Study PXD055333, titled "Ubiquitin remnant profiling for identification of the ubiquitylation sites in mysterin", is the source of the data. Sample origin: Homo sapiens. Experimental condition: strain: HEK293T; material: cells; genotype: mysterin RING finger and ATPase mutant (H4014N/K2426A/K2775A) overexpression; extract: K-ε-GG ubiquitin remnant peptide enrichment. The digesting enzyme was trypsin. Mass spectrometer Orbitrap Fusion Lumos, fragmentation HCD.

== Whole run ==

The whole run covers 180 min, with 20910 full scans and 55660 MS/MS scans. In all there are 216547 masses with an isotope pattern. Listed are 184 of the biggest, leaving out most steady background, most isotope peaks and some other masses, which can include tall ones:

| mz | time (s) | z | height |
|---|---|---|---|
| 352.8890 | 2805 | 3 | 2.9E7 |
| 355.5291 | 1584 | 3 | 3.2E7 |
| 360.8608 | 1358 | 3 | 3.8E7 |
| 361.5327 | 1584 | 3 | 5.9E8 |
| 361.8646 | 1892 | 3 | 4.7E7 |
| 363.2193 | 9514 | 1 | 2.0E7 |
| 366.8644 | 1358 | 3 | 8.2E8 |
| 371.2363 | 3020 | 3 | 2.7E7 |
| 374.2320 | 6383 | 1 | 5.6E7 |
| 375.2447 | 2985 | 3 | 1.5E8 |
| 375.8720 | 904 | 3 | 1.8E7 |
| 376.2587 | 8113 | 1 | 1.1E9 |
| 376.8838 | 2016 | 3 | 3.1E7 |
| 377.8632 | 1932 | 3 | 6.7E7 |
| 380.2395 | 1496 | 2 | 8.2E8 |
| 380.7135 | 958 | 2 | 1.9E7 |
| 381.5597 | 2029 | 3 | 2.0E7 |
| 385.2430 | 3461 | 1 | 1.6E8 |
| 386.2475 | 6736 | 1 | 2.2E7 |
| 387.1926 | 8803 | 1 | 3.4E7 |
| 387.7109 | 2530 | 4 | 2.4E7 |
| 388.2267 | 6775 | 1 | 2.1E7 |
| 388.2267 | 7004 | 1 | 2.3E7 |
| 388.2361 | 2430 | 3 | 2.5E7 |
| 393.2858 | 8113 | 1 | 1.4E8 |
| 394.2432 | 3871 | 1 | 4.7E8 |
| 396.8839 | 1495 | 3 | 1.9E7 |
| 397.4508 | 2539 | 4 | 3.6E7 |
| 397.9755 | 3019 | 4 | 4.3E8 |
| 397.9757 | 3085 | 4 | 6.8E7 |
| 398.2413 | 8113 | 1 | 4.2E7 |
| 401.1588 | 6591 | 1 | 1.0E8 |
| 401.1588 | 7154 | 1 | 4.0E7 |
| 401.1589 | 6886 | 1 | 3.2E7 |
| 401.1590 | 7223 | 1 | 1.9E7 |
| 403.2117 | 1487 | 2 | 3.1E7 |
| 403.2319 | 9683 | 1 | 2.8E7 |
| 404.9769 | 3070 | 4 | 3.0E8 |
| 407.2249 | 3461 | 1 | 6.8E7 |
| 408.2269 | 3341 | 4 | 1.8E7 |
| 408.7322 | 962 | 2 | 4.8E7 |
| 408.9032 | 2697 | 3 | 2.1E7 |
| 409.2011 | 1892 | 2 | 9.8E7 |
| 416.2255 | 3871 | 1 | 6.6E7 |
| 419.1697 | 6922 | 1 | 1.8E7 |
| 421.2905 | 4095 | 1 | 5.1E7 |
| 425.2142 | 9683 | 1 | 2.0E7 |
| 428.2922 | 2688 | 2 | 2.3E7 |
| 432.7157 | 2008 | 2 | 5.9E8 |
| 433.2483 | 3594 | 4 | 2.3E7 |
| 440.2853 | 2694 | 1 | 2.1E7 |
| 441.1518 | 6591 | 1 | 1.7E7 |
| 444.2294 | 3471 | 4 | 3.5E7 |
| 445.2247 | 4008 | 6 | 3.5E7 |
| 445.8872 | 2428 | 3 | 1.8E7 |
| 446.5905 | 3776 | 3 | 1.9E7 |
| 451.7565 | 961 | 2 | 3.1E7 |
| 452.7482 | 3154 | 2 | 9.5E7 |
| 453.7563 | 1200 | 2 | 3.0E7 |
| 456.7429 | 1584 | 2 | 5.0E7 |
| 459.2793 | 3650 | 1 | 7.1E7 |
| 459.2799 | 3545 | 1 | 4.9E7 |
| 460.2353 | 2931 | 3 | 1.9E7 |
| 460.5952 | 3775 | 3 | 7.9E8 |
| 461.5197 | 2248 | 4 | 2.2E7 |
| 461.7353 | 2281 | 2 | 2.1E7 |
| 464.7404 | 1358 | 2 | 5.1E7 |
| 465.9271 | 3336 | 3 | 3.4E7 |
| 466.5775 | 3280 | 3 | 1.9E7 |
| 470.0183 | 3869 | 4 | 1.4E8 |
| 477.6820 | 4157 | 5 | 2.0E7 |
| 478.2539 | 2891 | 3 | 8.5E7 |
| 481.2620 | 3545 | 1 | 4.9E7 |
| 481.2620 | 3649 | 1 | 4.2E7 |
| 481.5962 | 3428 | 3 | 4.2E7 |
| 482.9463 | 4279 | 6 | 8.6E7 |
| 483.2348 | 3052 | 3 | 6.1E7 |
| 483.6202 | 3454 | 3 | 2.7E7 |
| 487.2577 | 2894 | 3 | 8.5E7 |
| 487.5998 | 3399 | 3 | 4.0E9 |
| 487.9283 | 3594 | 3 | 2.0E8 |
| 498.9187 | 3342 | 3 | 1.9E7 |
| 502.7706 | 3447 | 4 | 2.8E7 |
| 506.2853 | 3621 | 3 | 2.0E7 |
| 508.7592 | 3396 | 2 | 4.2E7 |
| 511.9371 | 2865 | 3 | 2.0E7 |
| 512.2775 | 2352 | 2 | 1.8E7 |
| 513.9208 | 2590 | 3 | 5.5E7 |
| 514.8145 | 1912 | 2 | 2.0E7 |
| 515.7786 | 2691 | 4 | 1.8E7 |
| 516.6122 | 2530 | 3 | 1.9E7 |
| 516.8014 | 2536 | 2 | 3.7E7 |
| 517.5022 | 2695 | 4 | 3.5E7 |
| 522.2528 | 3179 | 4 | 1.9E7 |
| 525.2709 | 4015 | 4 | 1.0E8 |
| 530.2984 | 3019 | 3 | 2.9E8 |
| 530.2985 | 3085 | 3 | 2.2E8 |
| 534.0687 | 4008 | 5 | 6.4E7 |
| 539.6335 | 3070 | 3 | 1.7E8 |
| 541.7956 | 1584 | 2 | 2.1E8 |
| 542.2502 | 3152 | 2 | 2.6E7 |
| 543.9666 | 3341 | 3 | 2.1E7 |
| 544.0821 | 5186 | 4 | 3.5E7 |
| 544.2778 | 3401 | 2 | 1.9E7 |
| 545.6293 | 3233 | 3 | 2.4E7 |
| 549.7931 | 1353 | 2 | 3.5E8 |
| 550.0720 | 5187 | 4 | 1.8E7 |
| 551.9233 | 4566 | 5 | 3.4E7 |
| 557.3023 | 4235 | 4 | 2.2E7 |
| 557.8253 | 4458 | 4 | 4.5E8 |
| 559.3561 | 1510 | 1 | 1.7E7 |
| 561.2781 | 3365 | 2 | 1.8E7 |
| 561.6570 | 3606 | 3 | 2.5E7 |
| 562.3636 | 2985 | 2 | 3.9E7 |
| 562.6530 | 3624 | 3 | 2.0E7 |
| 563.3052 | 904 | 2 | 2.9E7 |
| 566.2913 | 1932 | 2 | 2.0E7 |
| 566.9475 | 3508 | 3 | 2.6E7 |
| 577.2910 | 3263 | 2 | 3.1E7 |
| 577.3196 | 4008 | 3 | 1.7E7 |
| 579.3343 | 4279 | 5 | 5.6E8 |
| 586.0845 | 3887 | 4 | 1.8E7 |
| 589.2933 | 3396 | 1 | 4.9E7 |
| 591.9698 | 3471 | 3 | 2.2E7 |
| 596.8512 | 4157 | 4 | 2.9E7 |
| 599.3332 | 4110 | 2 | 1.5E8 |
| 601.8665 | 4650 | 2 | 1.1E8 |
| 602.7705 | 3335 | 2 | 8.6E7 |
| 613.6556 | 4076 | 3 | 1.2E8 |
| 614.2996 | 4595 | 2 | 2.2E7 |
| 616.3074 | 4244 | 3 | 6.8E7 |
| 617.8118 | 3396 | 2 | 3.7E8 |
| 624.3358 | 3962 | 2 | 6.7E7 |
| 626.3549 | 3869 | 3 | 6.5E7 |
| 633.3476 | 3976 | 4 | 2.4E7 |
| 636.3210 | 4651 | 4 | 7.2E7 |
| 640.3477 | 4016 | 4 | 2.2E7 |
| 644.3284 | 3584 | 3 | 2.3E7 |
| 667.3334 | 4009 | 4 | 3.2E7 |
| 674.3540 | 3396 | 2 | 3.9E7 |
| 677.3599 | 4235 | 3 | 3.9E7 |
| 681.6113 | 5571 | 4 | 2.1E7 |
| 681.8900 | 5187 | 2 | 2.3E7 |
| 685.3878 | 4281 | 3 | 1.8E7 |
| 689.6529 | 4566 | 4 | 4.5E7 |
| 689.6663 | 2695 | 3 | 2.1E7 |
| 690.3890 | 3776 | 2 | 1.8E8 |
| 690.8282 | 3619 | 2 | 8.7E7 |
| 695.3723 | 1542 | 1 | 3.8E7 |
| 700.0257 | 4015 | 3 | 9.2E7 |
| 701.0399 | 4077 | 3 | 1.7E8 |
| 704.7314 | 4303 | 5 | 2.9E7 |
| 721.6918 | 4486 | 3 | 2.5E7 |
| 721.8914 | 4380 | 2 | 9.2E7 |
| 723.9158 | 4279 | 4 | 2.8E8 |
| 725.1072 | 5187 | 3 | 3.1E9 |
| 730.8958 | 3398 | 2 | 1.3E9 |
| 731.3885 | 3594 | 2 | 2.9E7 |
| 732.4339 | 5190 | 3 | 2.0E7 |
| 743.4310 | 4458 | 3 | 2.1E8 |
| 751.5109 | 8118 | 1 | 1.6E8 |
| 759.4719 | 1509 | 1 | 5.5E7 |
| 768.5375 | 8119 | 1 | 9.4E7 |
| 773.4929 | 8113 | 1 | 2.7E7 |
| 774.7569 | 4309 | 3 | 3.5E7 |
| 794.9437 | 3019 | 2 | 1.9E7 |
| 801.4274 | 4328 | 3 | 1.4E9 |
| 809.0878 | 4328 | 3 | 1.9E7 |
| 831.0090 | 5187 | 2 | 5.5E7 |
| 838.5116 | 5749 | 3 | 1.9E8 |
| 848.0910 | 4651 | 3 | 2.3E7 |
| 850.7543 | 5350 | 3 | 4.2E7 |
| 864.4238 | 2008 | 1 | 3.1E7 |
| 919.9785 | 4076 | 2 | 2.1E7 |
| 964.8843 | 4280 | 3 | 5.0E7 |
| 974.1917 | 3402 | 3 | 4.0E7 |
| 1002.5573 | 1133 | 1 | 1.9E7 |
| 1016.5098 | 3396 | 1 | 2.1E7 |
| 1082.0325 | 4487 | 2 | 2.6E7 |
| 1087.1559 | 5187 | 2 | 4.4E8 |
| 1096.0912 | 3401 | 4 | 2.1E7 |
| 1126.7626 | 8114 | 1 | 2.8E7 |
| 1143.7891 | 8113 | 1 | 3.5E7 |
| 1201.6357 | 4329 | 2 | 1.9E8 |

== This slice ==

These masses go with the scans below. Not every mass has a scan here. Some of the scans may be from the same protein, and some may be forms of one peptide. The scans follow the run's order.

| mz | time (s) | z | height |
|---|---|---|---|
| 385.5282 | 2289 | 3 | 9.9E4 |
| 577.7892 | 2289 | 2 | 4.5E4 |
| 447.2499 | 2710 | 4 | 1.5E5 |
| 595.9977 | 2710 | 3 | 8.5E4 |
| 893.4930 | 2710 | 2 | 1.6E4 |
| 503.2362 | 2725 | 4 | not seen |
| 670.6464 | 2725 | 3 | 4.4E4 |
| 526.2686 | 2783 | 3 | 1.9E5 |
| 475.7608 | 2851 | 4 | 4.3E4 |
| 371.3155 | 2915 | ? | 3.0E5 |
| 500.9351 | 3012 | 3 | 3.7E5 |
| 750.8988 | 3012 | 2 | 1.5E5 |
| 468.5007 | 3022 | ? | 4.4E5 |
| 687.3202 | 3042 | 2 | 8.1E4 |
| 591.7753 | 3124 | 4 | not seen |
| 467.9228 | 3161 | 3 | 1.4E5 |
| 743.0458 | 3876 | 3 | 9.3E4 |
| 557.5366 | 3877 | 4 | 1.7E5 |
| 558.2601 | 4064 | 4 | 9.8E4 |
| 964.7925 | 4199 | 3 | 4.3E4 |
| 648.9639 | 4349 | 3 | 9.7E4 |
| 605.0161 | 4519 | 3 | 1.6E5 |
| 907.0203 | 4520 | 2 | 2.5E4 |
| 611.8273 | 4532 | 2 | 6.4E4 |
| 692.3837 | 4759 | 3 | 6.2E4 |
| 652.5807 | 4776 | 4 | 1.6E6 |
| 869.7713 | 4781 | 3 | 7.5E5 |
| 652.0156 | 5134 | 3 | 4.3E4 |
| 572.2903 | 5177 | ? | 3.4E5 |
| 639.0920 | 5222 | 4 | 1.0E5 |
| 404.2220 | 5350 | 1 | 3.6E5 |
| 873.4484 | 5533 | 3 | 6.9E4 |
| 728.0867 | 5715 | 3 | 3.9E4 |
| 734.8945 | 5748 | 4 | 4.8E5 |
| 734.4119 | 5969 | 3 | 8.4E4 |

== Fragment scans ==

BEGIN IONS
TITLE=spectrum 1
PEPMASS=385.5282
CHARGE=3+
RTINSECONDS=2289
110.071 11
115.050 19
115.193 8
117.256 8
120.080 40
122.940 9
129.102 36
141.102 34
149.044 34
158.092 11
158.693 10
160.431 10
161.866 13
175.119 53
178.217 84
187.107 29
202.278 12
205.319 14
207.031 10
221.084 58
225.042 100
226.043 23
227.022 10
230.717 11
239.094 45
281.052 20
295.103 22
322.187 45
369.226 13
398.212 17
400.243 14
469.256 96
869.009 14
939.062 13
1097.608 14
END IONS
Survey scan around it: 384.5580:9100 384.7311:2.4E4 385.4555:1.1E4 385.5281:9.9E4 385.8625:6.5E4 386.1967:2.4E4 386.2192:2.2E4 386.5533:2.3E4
Labelled peaks:
y1 +R: 175.119
y2 +F: 322.187
y3 +F: 469.256
y1-NH3: 158.092
imm. F: 120.080
Candidate: NNQSK[+114.0429]FFR
Est. probability: 90%
From: Chromodomain-helicase-DNA-binding protein 4 (CHD4, Q14839) (or a close relative)

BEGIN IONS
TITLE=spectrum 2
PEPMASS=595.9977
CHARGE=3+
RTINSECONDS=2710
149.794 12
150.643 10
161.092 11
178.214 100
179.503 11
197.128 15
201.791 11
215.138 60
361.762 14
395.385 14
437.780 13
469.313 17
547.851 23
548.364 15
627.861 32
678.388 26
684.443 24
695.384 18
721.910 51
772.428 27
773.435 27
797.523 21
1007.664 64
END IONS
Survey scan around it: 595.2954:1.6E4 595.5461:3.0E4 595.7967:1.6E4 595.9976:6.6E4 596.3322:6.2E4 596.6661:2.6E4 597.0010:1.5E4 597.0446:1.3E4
Labelled peaks:
y4: 469.313
y6 +SK: 684.443
y7 +I: 797.523
y9 +PI: 1007.664
y10(2+) +S: 547.851
y11(2+) +C[+57.0215]: 627.861
y12(2+) +T: 678.388
y13(2+) +S: 721.910
y14(2+) +T: 772.428
a2: 215.138
Candidate: ELTSTC[+57.0215]SPIISKPKPK
Est. probability: 99%
From: Heat shock 70 kDa protein 4 (HSPA4, P34932)

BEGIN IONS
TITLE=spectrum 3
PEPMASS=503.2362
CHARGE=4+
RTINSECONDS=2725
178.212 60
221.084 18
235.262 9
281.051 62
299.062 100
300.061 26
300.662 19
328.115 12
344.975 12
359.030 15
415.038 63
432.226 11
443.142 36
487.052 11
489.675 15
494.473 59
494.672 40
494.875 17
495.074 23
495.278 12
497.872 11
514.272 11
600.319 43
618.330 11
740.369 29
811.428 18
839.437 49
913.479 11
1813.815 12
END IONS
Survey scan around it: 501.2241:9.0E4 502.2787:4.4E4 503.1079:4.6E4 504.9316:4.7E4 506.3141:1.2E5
Labelled peaks:
y4: 432.226
y6 +PA: 600.319
y6(2+): 300.662
b5: 740.369
b6 +V: 839.437
Candidate: K[+114.0429]RPDEVPDDDEPAGPMK
Est. probability: 90%
From: Neuroplastin (NPTN, Q9Y639)

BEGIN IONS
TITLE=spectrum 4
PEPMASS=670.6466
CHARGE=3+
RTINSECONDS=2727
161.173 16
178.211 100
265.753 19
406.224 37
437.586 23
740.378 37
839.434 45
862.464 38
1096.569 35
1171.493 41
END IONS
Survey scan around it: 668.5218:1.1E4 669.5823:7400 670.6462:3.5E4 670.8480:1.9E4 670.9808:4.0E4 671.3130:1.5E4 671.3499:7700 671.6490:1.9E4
Labelled peaks:
y11: 1171.493
b5: 740.378
b6 +V: 839.434
Candidate: K[+114.0429]RPDEVPDDDEPAGPMK
Est. probability: 60%
From: Neuroplastin (NPTN, Q9Y639), if the peptide is right

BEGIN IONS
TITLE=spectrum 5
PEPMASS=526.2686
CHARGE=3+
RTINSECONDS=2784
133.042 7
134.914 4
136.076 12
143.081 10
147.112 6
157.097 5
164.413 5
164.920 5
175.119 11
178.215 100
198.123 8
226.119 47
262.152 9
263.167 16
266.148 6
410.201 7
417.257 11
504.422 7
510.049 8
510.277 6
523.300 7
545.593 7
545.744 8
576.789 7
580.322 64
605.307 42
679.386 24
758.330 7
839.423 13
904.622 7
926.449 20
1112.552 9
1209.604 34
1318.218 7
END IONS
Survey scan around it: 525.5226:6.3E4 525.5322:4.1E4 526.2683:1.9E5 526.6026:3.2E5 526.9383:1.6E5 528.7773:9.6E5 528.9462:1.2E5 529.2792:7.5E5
Labelled peaks:
y1 +R: 175.119
y2 +K[+114.0429]: 417.257
y3 +Y: 580.322
y4 +V: 679.386
y5 +C[+57.0215]: 839.423
y6 +S: 926.449
y8 +SV: 1112.552
y9 +P: 1209.604
y9(2+): 605.307
b2 +AA: 143.081
int(PQ-CO): 198.123
int(PQ): 226.119
int(PQPS): 410.201
imm. C(cam): 133.042
imm. Y: 136.076
Candidate: AAPQPSVSC[+57.0215]VYK[+114.0429]R
Est. probability: 99%
From: Vitamin K-dependent gamma-carboxylase (GGCX, P38435)

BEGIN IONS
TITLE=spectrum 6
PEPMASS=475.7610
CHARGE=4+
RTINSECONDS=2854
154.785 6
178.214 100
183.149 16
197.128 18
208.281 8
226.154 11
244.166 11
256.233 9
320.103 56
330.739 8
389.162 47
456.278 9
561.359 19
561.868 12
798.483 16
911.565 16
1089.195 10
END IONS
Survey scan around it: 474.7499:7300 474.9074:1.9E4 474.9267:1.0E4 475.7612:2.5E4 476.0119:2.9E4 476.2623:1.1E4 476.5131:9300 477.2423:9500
Labelled peaks:
y2 +PK: 244.166
y6: 798.483
y7 +I: 911.565
y9(2+) +PI: 561.359
y2-H2O: 226.154
Candidate: ELTSTC[+57.0215]SPIISK[+114.0429]PKPK
Est. probability: 55%
Runners-up: ELTSTC[+57.0215]SPIISKPK[+114.0429]PK, probability 35%
These differ only in where the modification sits.
From: Heat shock 70 kDa protein 4 (HSPA4, P34932)

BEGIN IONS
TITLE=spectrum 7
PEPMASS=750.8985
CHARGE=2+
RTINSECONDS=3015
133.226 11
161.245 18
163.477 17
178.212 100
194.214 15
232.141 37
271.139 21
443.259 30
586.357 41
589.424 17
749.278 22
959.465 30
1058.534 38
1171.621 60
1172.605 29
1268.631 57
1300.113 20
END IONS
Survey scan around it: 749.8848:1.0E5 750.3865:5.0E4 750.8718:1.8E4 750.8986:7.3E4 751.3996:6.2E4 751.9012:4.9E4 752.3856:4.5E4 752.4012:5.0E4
Labelled peaks:
y5: 586.357
y8 +DEE: 959.465
y9 +V: 1058.534
y10 +L: 1171.621
b3 +SK[+114.0429]L: 443.259
Candidate: SK[+114.0429]LVDEEPQLTK
Est. probability: 90%
From: ATP-binding cassette sub-family F member 2 (ABCF2, Q9UG63)

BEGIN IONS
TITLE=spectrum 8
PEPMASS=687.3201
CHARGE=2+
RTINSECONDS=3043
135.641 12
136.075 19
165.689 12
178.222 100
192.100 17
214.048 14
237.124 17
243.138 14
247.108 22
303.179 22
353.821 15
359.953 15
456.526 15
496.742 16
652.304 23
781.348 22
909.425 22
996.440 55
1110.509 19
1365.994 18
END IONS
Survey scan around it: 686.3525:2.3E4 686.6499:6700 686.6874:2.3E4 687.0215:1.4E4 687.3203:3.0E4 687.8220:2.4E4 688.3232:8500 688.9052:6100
Labelled peaks:
y2 +QR: 303.179
y5 +AYD: 652.304
y6 +E: 781.348
y8 +SQ: 996.440
b2-H2O: 247.108
a2: 237.124
imm. Y: 136.075
Candidate: YTISQEAYDQR
Est. probability: 90%
From: Tubulin-folding cofactor B (TBCB, Q99426)

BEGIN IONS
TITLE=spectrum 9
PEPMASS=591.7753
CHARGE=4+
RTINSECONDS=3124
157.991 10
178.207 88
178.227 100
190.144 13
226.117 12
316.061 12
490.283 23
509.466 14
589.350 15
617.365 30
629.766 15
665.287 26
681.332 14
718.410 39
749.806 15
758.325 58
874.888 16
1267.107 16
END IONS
Labelled peaks:
y4: 617.365
y5 +T: 718.410
b10(2+): 629.766
b11(2+) +A: 665.287
b13(2+) +AD: 758.325
b2-NH3: 226.117
b13-NH3(2+): 749.806
Candidate: NKEDQYDHLDAADMTK[+114.0429]VEK
Est. probability: 80%
Runners-up: NKEDQYDHLDAADMTKVEK[+114.0429], probability 10%
These differ only in where the modification sits.
From: Heat shock 70 kDa protein 4 (HSPA4, P34932)

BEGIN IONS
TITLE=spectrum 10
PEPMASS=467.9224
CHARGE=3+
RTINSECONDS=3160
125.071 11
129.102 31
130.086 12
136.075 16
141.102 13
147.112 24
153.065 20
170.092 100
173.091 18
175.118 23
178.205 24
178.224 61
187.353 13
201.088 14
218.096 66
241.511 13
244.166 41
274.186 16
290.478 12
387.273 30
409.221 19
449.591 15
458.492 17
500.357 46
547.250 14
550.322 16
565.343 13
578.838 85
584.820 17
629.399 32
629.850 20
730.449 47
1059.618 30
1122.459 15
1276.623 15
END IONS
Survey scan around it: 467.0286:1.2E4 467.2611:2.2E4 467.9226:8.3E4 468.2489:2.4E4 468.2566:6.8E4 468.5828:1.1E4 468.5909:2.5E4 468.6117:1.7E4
Labelled peaks:
y1 +R: 175.118
y2 +V: 274.186
y3 +I: 387.273
y4 +L: 500.357
y5 +E: 629.399
y6 +T: 730.449
y8 +SK[+114.0429]: 1059.618
y9(2+) +P: 578.838
a2: 218.096
Candidate: NMPSK[+114.0429]TELIVR
Est. probability: 99%
From: Chromodomain-helicase-DNA-binding protein 4 (CHD4, Q14839)

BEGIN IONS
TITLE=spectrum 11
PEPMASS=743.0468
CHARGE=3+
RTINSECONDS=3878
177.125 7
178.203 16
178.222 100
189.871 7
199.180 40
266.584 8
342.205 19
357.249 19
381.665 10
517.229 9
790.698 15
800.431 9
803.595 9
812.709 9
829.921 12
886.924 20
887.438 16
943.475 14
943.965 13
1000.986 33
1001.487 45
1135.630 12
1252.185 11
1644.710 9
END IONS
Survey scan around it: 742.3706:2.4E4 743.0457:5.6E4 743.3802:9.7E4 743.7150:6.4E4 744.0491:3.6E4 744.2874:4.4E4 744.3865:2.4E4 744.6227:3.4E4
Labelled peaks:
y3 +PIK: 357.249
y10: 1135.630
y15(2+): 886.924
y16(2+) +I: 943.475
y17(2+) +D: 1000.986
b3 +LLD: 342.205
a2: 199.180
y17(2+)+i: 1001.487
Candidate: LLDIDETEYHADGGK[+114.0429]VPIK
Est. probability: 85%
From: Receptor tyrosine-protein kinase erbB-2 (ERBB2, P04626)

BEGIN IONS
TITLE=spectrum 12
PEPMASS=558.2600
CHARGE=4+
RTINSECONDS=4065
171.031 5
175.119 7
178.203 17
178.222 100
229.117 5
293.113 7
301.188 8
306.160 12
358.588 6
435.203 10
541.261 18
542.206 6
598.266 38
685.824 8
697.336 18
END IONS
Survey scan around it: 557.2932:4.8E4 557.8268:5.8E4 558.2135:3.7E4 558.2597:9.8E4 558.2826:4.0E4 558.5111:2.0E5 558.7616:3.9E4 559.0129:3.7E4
Labelled peaks:
y1 +R: 175.119
y2 +M: 306.160
y3 +E: 435.203
y4 +Y: 598.266
y5 +V: 697.336
b11(2+): 685.824
Candidate: ERNDAK[+114.0429]NAVEEYVYEMR
Est. probability: 90%
From: Heat shock 70 kDa protein 4 (HSPA4, P34932)

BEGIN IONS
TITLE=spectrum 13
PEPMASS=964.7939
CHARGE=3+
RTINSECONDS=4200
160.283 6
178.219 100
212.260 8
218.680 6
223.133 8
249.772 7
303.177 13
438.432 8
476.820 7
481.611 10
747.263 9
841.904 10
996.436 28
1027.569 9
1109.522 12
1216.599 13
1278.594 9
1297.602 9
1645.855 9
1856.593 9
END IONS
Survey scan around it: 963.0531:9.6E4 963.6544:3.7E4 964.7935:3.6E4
Labelled peaks:
y2 +QR: 303.177
y8: 996.436
y9 +I: 1109.522
b13(2+): 841.904
Candidate: LGEYEDVSRVEK[+114.0429]YTISQEAYDQR
Est. probability: 60%
From: Tubulin-folding cofactor B (TBCB, Q99426), if the peptide is right

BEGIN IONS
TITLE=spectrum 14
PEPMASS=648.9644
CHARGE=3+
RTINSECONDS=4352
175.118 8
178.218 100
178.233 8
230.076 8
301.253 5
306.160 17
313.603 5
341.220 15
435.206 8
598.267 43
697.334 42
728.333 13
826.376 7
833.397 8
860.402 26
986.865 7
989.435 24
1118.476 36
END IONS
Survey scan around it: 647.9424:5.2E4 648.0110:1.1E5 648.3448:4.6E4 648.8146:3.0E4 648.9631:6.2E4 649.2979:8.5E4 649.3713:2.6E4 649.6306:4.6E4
Against scan 12, this peptide measures about 285.14 Da lighter. Shared peaks include that scan's y1, y2, y3, y4 and y5.
Labelled peaks:
y1 +R: 175.118
y2 +M: 306.160
y3 +E: 435.206
y4 +Y: 598.267
y5 +V: 697.334
y6 +Y: 860.402
y7 +E: 989.435
y8 +E: 1118.476
b2 +ND: 230.076
b6: 728.333
Candidate: NDAK[+114.0429]NAVEEYVYEMR
Est. probability: 99%
From: Heat shock 70 kDa protein 4 (HSPA4, P34932)

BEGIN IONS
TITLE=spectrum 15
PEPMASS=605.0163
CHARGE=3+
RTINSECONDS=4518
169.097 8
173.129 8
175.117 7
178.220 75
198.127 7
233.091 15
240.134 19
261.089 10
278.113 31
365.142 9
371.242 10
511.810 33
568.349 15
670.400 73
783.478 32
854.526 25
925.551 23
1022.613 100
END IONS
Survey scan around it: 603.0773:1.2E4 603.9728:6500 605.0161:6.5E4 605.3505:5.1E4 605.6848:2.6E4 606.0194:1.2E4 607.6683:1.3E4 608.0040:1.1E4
Labelled peaks:
y1 +R: 175.117
y3 +PV: 371.242
y5 +GK[+114.0429]: 670.400
y6 +L: 783.478
y7 +A: 854.526
y8 +A: 925.551
y9 +P: 1022.613
y9(2+): 511.810
y10(2+) +L: 568.349
b2 +YN: 278.113
b3 +S: 365.142
b2-NH3: 261.089
int(PA): 169.097
int(PAA): 240.134
Candidate: YNSLSILPAALGK[+114.0429]PVR
Est. probability: 99%
From: Prostamide/prostaglandin F synthase (PRXL2B, Q8TBF2)

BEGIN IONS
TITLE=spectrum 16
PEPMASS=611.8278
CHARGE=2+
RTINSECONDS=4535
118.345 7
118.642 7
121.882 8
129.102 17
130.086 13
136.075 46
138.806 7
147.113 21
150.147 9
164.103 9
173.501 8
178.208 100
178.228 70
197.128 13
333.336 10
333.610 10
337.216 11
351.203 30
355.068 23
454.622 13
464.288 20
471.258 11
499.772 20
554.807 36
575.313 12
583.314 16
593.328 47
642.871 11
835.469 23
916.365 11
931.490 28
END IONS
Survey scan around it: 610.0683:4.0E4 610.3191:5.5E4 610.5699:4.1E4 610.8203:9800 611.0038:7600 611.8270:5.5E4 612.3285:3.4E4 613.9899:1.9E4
Labelled peaks:
y1 +K: 147.113
y3 +GF: 351.203
y4 +L: 464.288
y5 +E: 593.328
y6 +K[+114.0429]: 835.469
y7(2+) +Y: 499.772
y1-H2O: 129.102
y1-NH3: 130.086
y5-H2O: 575.313
a2: 197.128
imm. Y: 136.075
Candidate: [-17.0265]-QLYK[+114.0429]ELGFK
Est. probability: 99%
From: Prostamide/prostaglandin F synthase (PRXL2B, Q8TBF2)

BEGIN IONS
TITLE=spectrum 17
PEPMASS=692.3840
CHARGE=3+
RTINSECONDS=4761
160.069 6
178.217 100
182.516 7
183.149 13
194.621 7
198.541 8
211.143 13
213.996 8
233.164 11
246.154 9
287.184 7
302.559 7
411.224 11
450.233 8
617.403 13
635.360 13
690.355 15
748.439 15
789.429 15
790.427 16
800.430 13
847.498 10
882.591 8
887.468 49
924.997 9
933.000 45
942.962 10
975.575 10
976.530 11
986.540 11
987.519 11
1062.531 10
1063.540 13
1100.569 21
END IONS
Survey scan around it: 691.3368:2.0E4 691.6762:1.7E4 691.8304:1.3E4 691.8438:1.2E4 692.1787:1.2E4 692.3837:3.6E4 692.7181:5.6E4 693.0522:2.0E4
Labelled peaks:
y3 +YTK: 411.224
y5 +FK[+114.0429]: 800.430
y6 +S: 887.468
y7 +V: 986.540
y8 +N: 1100.569
y15(2+): 933.000
b2 +IP: 211.143
b6: 617.403
b7 +M: 748.439
b8 +V: 847.498
b9 +Q: 975.575
y4-H2O: 635.360
a2: 183.149
Candidate: IPPPVIMVQNVSFK[+114.0429]YTK
Est. probability: 98%
From: ATP-binding cassette sub-family F member 2 (ABCF2, Q9UG63)

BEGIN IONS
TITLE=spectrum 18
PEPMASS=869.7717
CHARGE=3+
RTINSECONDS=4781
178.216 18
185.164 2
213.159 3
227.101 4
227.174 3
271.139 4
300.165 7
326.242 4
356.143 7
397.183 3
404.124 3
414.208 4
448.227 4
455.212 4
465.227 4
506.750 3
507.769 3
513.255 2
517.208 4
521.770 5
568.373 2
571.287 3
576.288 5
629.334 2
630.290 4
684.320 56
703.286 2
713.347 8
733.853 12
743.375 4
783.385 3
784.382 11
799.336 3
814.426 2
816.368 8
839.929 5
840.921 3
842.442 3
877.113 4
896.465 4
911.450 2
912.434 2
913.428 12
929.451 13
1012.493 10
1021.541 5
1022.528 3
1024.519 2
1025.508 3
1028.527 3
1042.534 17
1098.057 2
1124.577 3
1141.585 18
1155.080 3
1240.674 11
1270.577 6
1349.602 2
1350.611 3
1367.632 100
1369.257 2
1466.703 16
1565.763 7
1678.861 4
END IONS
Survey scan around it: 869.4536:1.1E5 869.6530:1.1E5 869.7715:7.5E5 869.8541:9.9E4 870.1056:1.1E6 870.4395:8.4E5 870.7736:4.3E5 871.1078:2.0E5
Labelled peaks:
y3 +SWR: 448.227
y4 +Q: 576.288
y5 +H: 713.347
y6 +A: 784.382
y7 +E: 913.428
y8 +V: 1012.493
y8(2+): 506.750
y10 +EE: 1270.577
y11 +P: 1367.632
y11(2+): 684.320
y12 +V: 1466.703
y12(2+): 733.853
y13 +V: 1565.763
y13(2+): 783.385
y14 +L: 1678.861
y14(2+): 839.929
y15(2+) +L: 896.465
b2 +GK[+114.0429]: 300.165
b3 +N: 414.208
b5 +C[+57.0215]E: 703.286
b6 +L: 816.368
b7 +L: 929.451
b7(2+): 465.227
b8 +L: 1042.534
b8(2+): 521.770
b10 +VV: 1240.674
y11-NH3: 1350.611
b3-NH3: 397.183
b6-NH3: 799.336
b7-H2O: 911.450
b7-NH3: 912.434
b8-H2O: 1024.519
b8-NH3: 1025.508
b8-NH3(2+): 513.255
b9-NH3: 1124.577
int(LV-CO): 185.164
int(LV): 213.159
int(PE): 227.101
int(LL): 227.174
int(LLV): 326.242
int(PEE): 356.143
int(NC[+57.0215]E): 404.124
int(VPEE): 455.212
int(NC[+57.0215]EL): 517.208
Candidate: GK[+114.0429]NC[+57.0215]ELLLVVPEEVEAHQSWR
Est. probability: 99%
From: Josephin-1 (JOSD1, Q15040)

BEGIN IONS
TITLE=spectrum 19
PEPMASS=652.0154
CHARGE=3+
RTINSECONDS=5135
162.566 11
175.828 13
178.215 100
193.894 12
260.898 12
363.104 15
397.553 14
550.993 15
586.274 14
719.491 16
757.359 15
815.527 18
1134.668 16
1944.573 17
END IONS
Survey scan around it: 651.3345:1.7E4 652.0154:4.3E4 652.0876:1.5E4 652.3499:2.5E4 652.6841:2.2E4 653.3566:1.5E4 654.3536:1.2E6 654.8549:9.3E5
Labelled peaks:
y6: 815.527
y9 +TAM[+15.9949]: 1134.668
Candidate: NFTTEQVTAM[+15.9949]LLSK[+114.0429]LK
Est. probability: 50%
Runners-up: NFTTEQVTAM[+15.9949]LLSKLK[+114.0429], probability 10%
These differ only in where the modification sits.
From: Heat shock 70 kDa protein 4 (HSPA4, P34932), if the peptide is right

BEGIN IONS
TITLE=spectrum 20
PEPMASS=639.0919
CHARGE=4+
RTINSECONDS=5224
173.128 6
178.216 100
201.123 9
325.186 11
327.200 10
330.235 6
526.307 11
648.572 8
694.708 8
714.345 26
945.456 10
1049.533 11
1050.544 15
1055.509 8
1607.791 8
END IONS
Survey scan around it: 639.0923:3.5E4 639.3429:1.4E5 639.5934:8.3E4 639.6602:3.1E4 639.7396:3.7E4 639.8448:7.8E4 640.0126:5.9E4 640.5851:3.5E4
Labelled peaks:
y6: 714.345
y9 +NNI: 1055.509
y17(2+): 1049.533
b2 +LS: 201.123
a2: 173.128
Candidate: LSALAPLFGSLK[+114.0429]WNNITEEAHK
Est. probability: 60%
From: Probable ATP-dependent RNA helicase DDX60 (DDX60, Q8IY21), if the peptide is right

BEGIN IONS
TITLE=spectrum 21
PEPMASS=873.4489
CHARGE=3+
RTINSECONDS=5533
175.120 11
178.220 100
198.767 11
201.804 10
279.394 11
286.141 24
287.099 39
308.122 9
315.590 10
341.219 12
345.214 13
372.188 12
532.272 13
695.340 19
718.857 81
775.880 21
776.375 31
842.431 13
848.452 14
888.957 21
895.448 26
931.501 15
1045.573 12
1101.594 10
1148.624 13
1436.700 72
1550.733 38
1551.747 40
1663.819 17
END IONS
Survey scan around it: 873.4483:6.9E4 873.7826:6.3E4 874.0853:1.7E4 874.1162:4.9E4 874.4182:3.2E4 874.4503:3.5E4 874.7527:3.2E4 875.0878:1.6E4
Labelled peaks:
y1 +R: 175.120
y4 +DEL: 532.272
y5 +Y: 695.340
y7 +SL: 895.448
y11: 1436.700
y11(2+): 718.857
y12 +N: 1550.733
y12(2+): 775.880
y13 +L: 1663.819
y14(2+) +L: 888.957
y17(2+) +TLV: 1045.573
b3 +GDN: 287.099
b8: 842.431
int(LLN): 341.219
y12(2+)+i: 776.375
y12+i: 1551.747
Candidate: GDNLETLVLLNPSDK[+114.0429]SLYDELR
Est. probability: 90%
From: Microtubule-associated protein 1S (MAP1S, Q66K74)

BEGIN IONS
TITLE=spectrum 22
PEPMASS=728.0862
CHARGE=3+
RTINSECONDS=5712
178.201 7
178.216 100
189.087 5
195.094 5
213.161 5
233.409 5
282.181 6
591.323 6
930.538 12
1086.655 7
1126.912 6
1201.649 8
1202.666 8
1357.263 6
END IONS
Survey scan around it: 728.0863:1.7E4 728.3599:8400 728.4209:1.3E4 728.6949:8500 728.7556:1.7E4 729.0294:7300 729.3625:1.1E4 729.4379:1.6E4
Labelled peaks:
y7: 930.538
y10 +DGV: 1201.649
b2 +VL: 213.161
b3-H2O: 282.181
Candidate: VLSVLLNELDGVGLK[+114.0429]TIER
Est. probability: 60%
From: ATPase family gene 2 protein homolog B (AFG2B, Q9BVQ7), if the peptide is right

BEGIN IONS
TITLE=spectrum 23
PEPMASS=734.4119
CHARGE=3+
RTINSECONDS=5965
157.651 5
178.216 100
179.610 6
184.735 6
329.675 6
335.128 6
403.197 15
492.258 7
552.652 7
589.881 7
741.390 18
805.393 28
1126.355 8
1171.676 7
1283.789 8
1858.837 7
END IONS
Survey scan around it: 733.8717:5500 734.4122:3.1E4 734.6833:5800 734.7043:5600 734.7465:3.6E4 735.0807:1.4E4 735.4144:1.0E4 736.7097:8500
Labelled peaks:
y4: 492.258
y7 +PTD: 805.393
y7(2+): 403.197
y7-CH4SO: 741.390
Candidate: STLLK[+114.0429]LLTGELLPTDGM[+15.9949]IR
Est. probability: 60%
From: ATP-binding cassette sub-family F member 2 (ABCF2, Q9UG63), if the peptide is right

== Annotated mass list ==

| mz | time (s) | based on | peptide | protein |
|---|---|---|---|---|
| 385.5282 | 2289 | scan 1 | NNQSK[+114.0429]FFR | CHD4 (or a close relative) |
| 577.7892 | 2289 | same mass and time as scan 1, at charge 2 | NNQSK[+114.0429]FFR | CHD4 (or a close relative) |
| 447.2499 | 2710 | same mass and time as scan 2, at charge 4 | ELTSTC[+57.0215]SPIISKPKPK | HSPA4 |
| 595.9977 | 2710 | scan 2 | ELTSTC[+57.0215]SPIISKPKPK | HSPA4 |
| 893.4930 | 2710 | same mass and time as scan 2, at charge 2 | ELTSTC[+57.0215]SPIISKPKPK | HSPA4 |
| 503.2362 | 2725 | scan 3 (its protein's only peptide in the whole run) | K[+114.0429]RPDEVPDDDEPAGPMK | NPTN (rests on one peptide) |
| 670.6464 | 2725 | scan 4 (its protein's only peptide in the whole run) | K[+114.0429]RPDEVPDDDEPAGPMK (uncertain) | NPTN, if the peptide is right (rests on one peptide) |
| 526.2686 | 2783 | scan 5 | AAPQPSVSC[+57.0215]VYK[+114.0429]R | GGCX |
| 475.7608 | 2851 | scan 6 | ELTSTC[+57.0215]SPIISK[+114.0429]PKPK (site uncertain) | HSPA4 |
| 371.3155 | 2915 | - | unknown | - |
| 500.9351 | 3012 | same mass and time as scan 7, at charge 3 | SK[+114.0429]LVDEEPQLTK | ABCF2 |
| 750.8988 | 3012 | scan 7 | SK[+114.0429]LVDEEPQLTK | ABCF2 |
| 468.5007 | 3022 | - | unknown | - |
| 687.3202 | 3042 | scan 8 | YTISQEAYDQR | TBCB |
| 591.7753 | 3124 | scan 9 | NKEDQYDHLDAADMTK[+114.0429]VEK (site uncertain) | HSPA4 |
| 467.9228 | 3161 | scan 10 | NMPSK[+114.0429]TELIVR | CHD4 |
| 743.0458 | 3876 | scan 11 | LLDIDETEYHADGGK[+114.0429]VPIK | ERBB2 |
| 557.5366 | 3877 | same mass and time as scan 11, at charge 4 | LLDIDETEYHADGGK[+114.0429]VPIK | ERBB2 |
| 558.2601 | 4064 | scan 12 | ERNDAK[+114.0429]NAVEEYVYEMR | HSPA4 |
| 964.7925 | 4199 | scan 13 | LGEYEDVSRVEK[+114.0429]YTISQEAYDQR (uncertain) | TBCB, if the peptide is right |
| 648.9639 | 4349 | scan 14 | NDAK[+114.0429]NAVEEYVYEMR | HSPA4 |
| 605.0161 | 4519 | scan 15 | YNSLSILPAALGK[+114.0429]PVR | PRXL2B |
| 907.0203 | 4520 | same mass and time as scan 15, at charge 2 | YNSLSILPAALGK[+114.0429]PVR | PRXL2B |
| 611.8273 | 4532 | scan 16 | [-17.0265]-QLYK[+114.0429]ELGFK | PRXL2B |
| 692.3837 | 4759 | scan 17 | IPPPVIMVQNVSFK[+114.0429]YTK | ABCF2 |
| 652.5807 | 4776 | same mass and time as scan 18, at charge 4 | GK[+114.0429]NC[+57.0215]ELLLVVPEEVEAHQSWR | JOSD1 |
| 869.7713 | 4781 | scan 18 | GK[+114.0429]NC[+57.0215]ELLLVVPEEVEAHQSWR | JOSD1 |
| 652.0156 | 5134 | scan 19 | NFTTEQVTAM[+15.9949]LLSK[+114.0429]LK (uncertain) | HSPA4, if the peptide is right |
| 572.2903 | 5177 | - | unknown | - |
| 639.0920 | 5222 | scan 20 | LSALAPLFGSLK[+114.0429]WNNITEEAHK (uncertain) | DDX60, if the peptide is right |
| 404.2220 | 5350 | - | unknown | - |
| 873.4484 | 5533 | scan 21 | GDNLETLVLLNPSDK[+114.0429]SLYDELR | MAP1S |
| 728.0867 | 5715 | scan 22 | VLSVLLNELDGVGLK[+114.0429]TIER (uncertain) | AFG2B, if the peptide is right |
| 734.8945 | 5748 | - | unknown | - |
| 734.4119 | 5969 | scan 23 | STLLK[+114.0429]LLTGELLPTDGM[+15.9949]IR (uncertain) | ABCF2, if the peptide is right |

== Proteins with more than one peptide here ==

- Scans 1 and 10: 2 peptides of Chromodomain-helicase-DNA-binding protein 4 (CHD4, Q14839). These scans cover residues 880-887 and 965-975 of its 1912 residues. 1 of the peptides could also come from a close relative.
- Scans 2, 6, 9, 12 and 14: 4 peptides of Heat shock 70 kDa protein 4 (HSPA4, P34932). These scans cover residues 613-629, 718-736 and 774-789 of its 840 residues. Scan 19 may belong here too.
- Scans 7 and 17: 2 peptides of ATP-binding cassette sub-family F member 2 (ABCF2, Q9UG63). These scans cover residues 391-407 and 607-618 of its 623 residues. Scan 23 may belong here too.
- Scans 15 and 16: 2 peptides of Prostamide/prostaglandin F synthase (PRXL2B, Q8TBF2). These scans cover residues 98-106 and 108-123 of its 198 residues.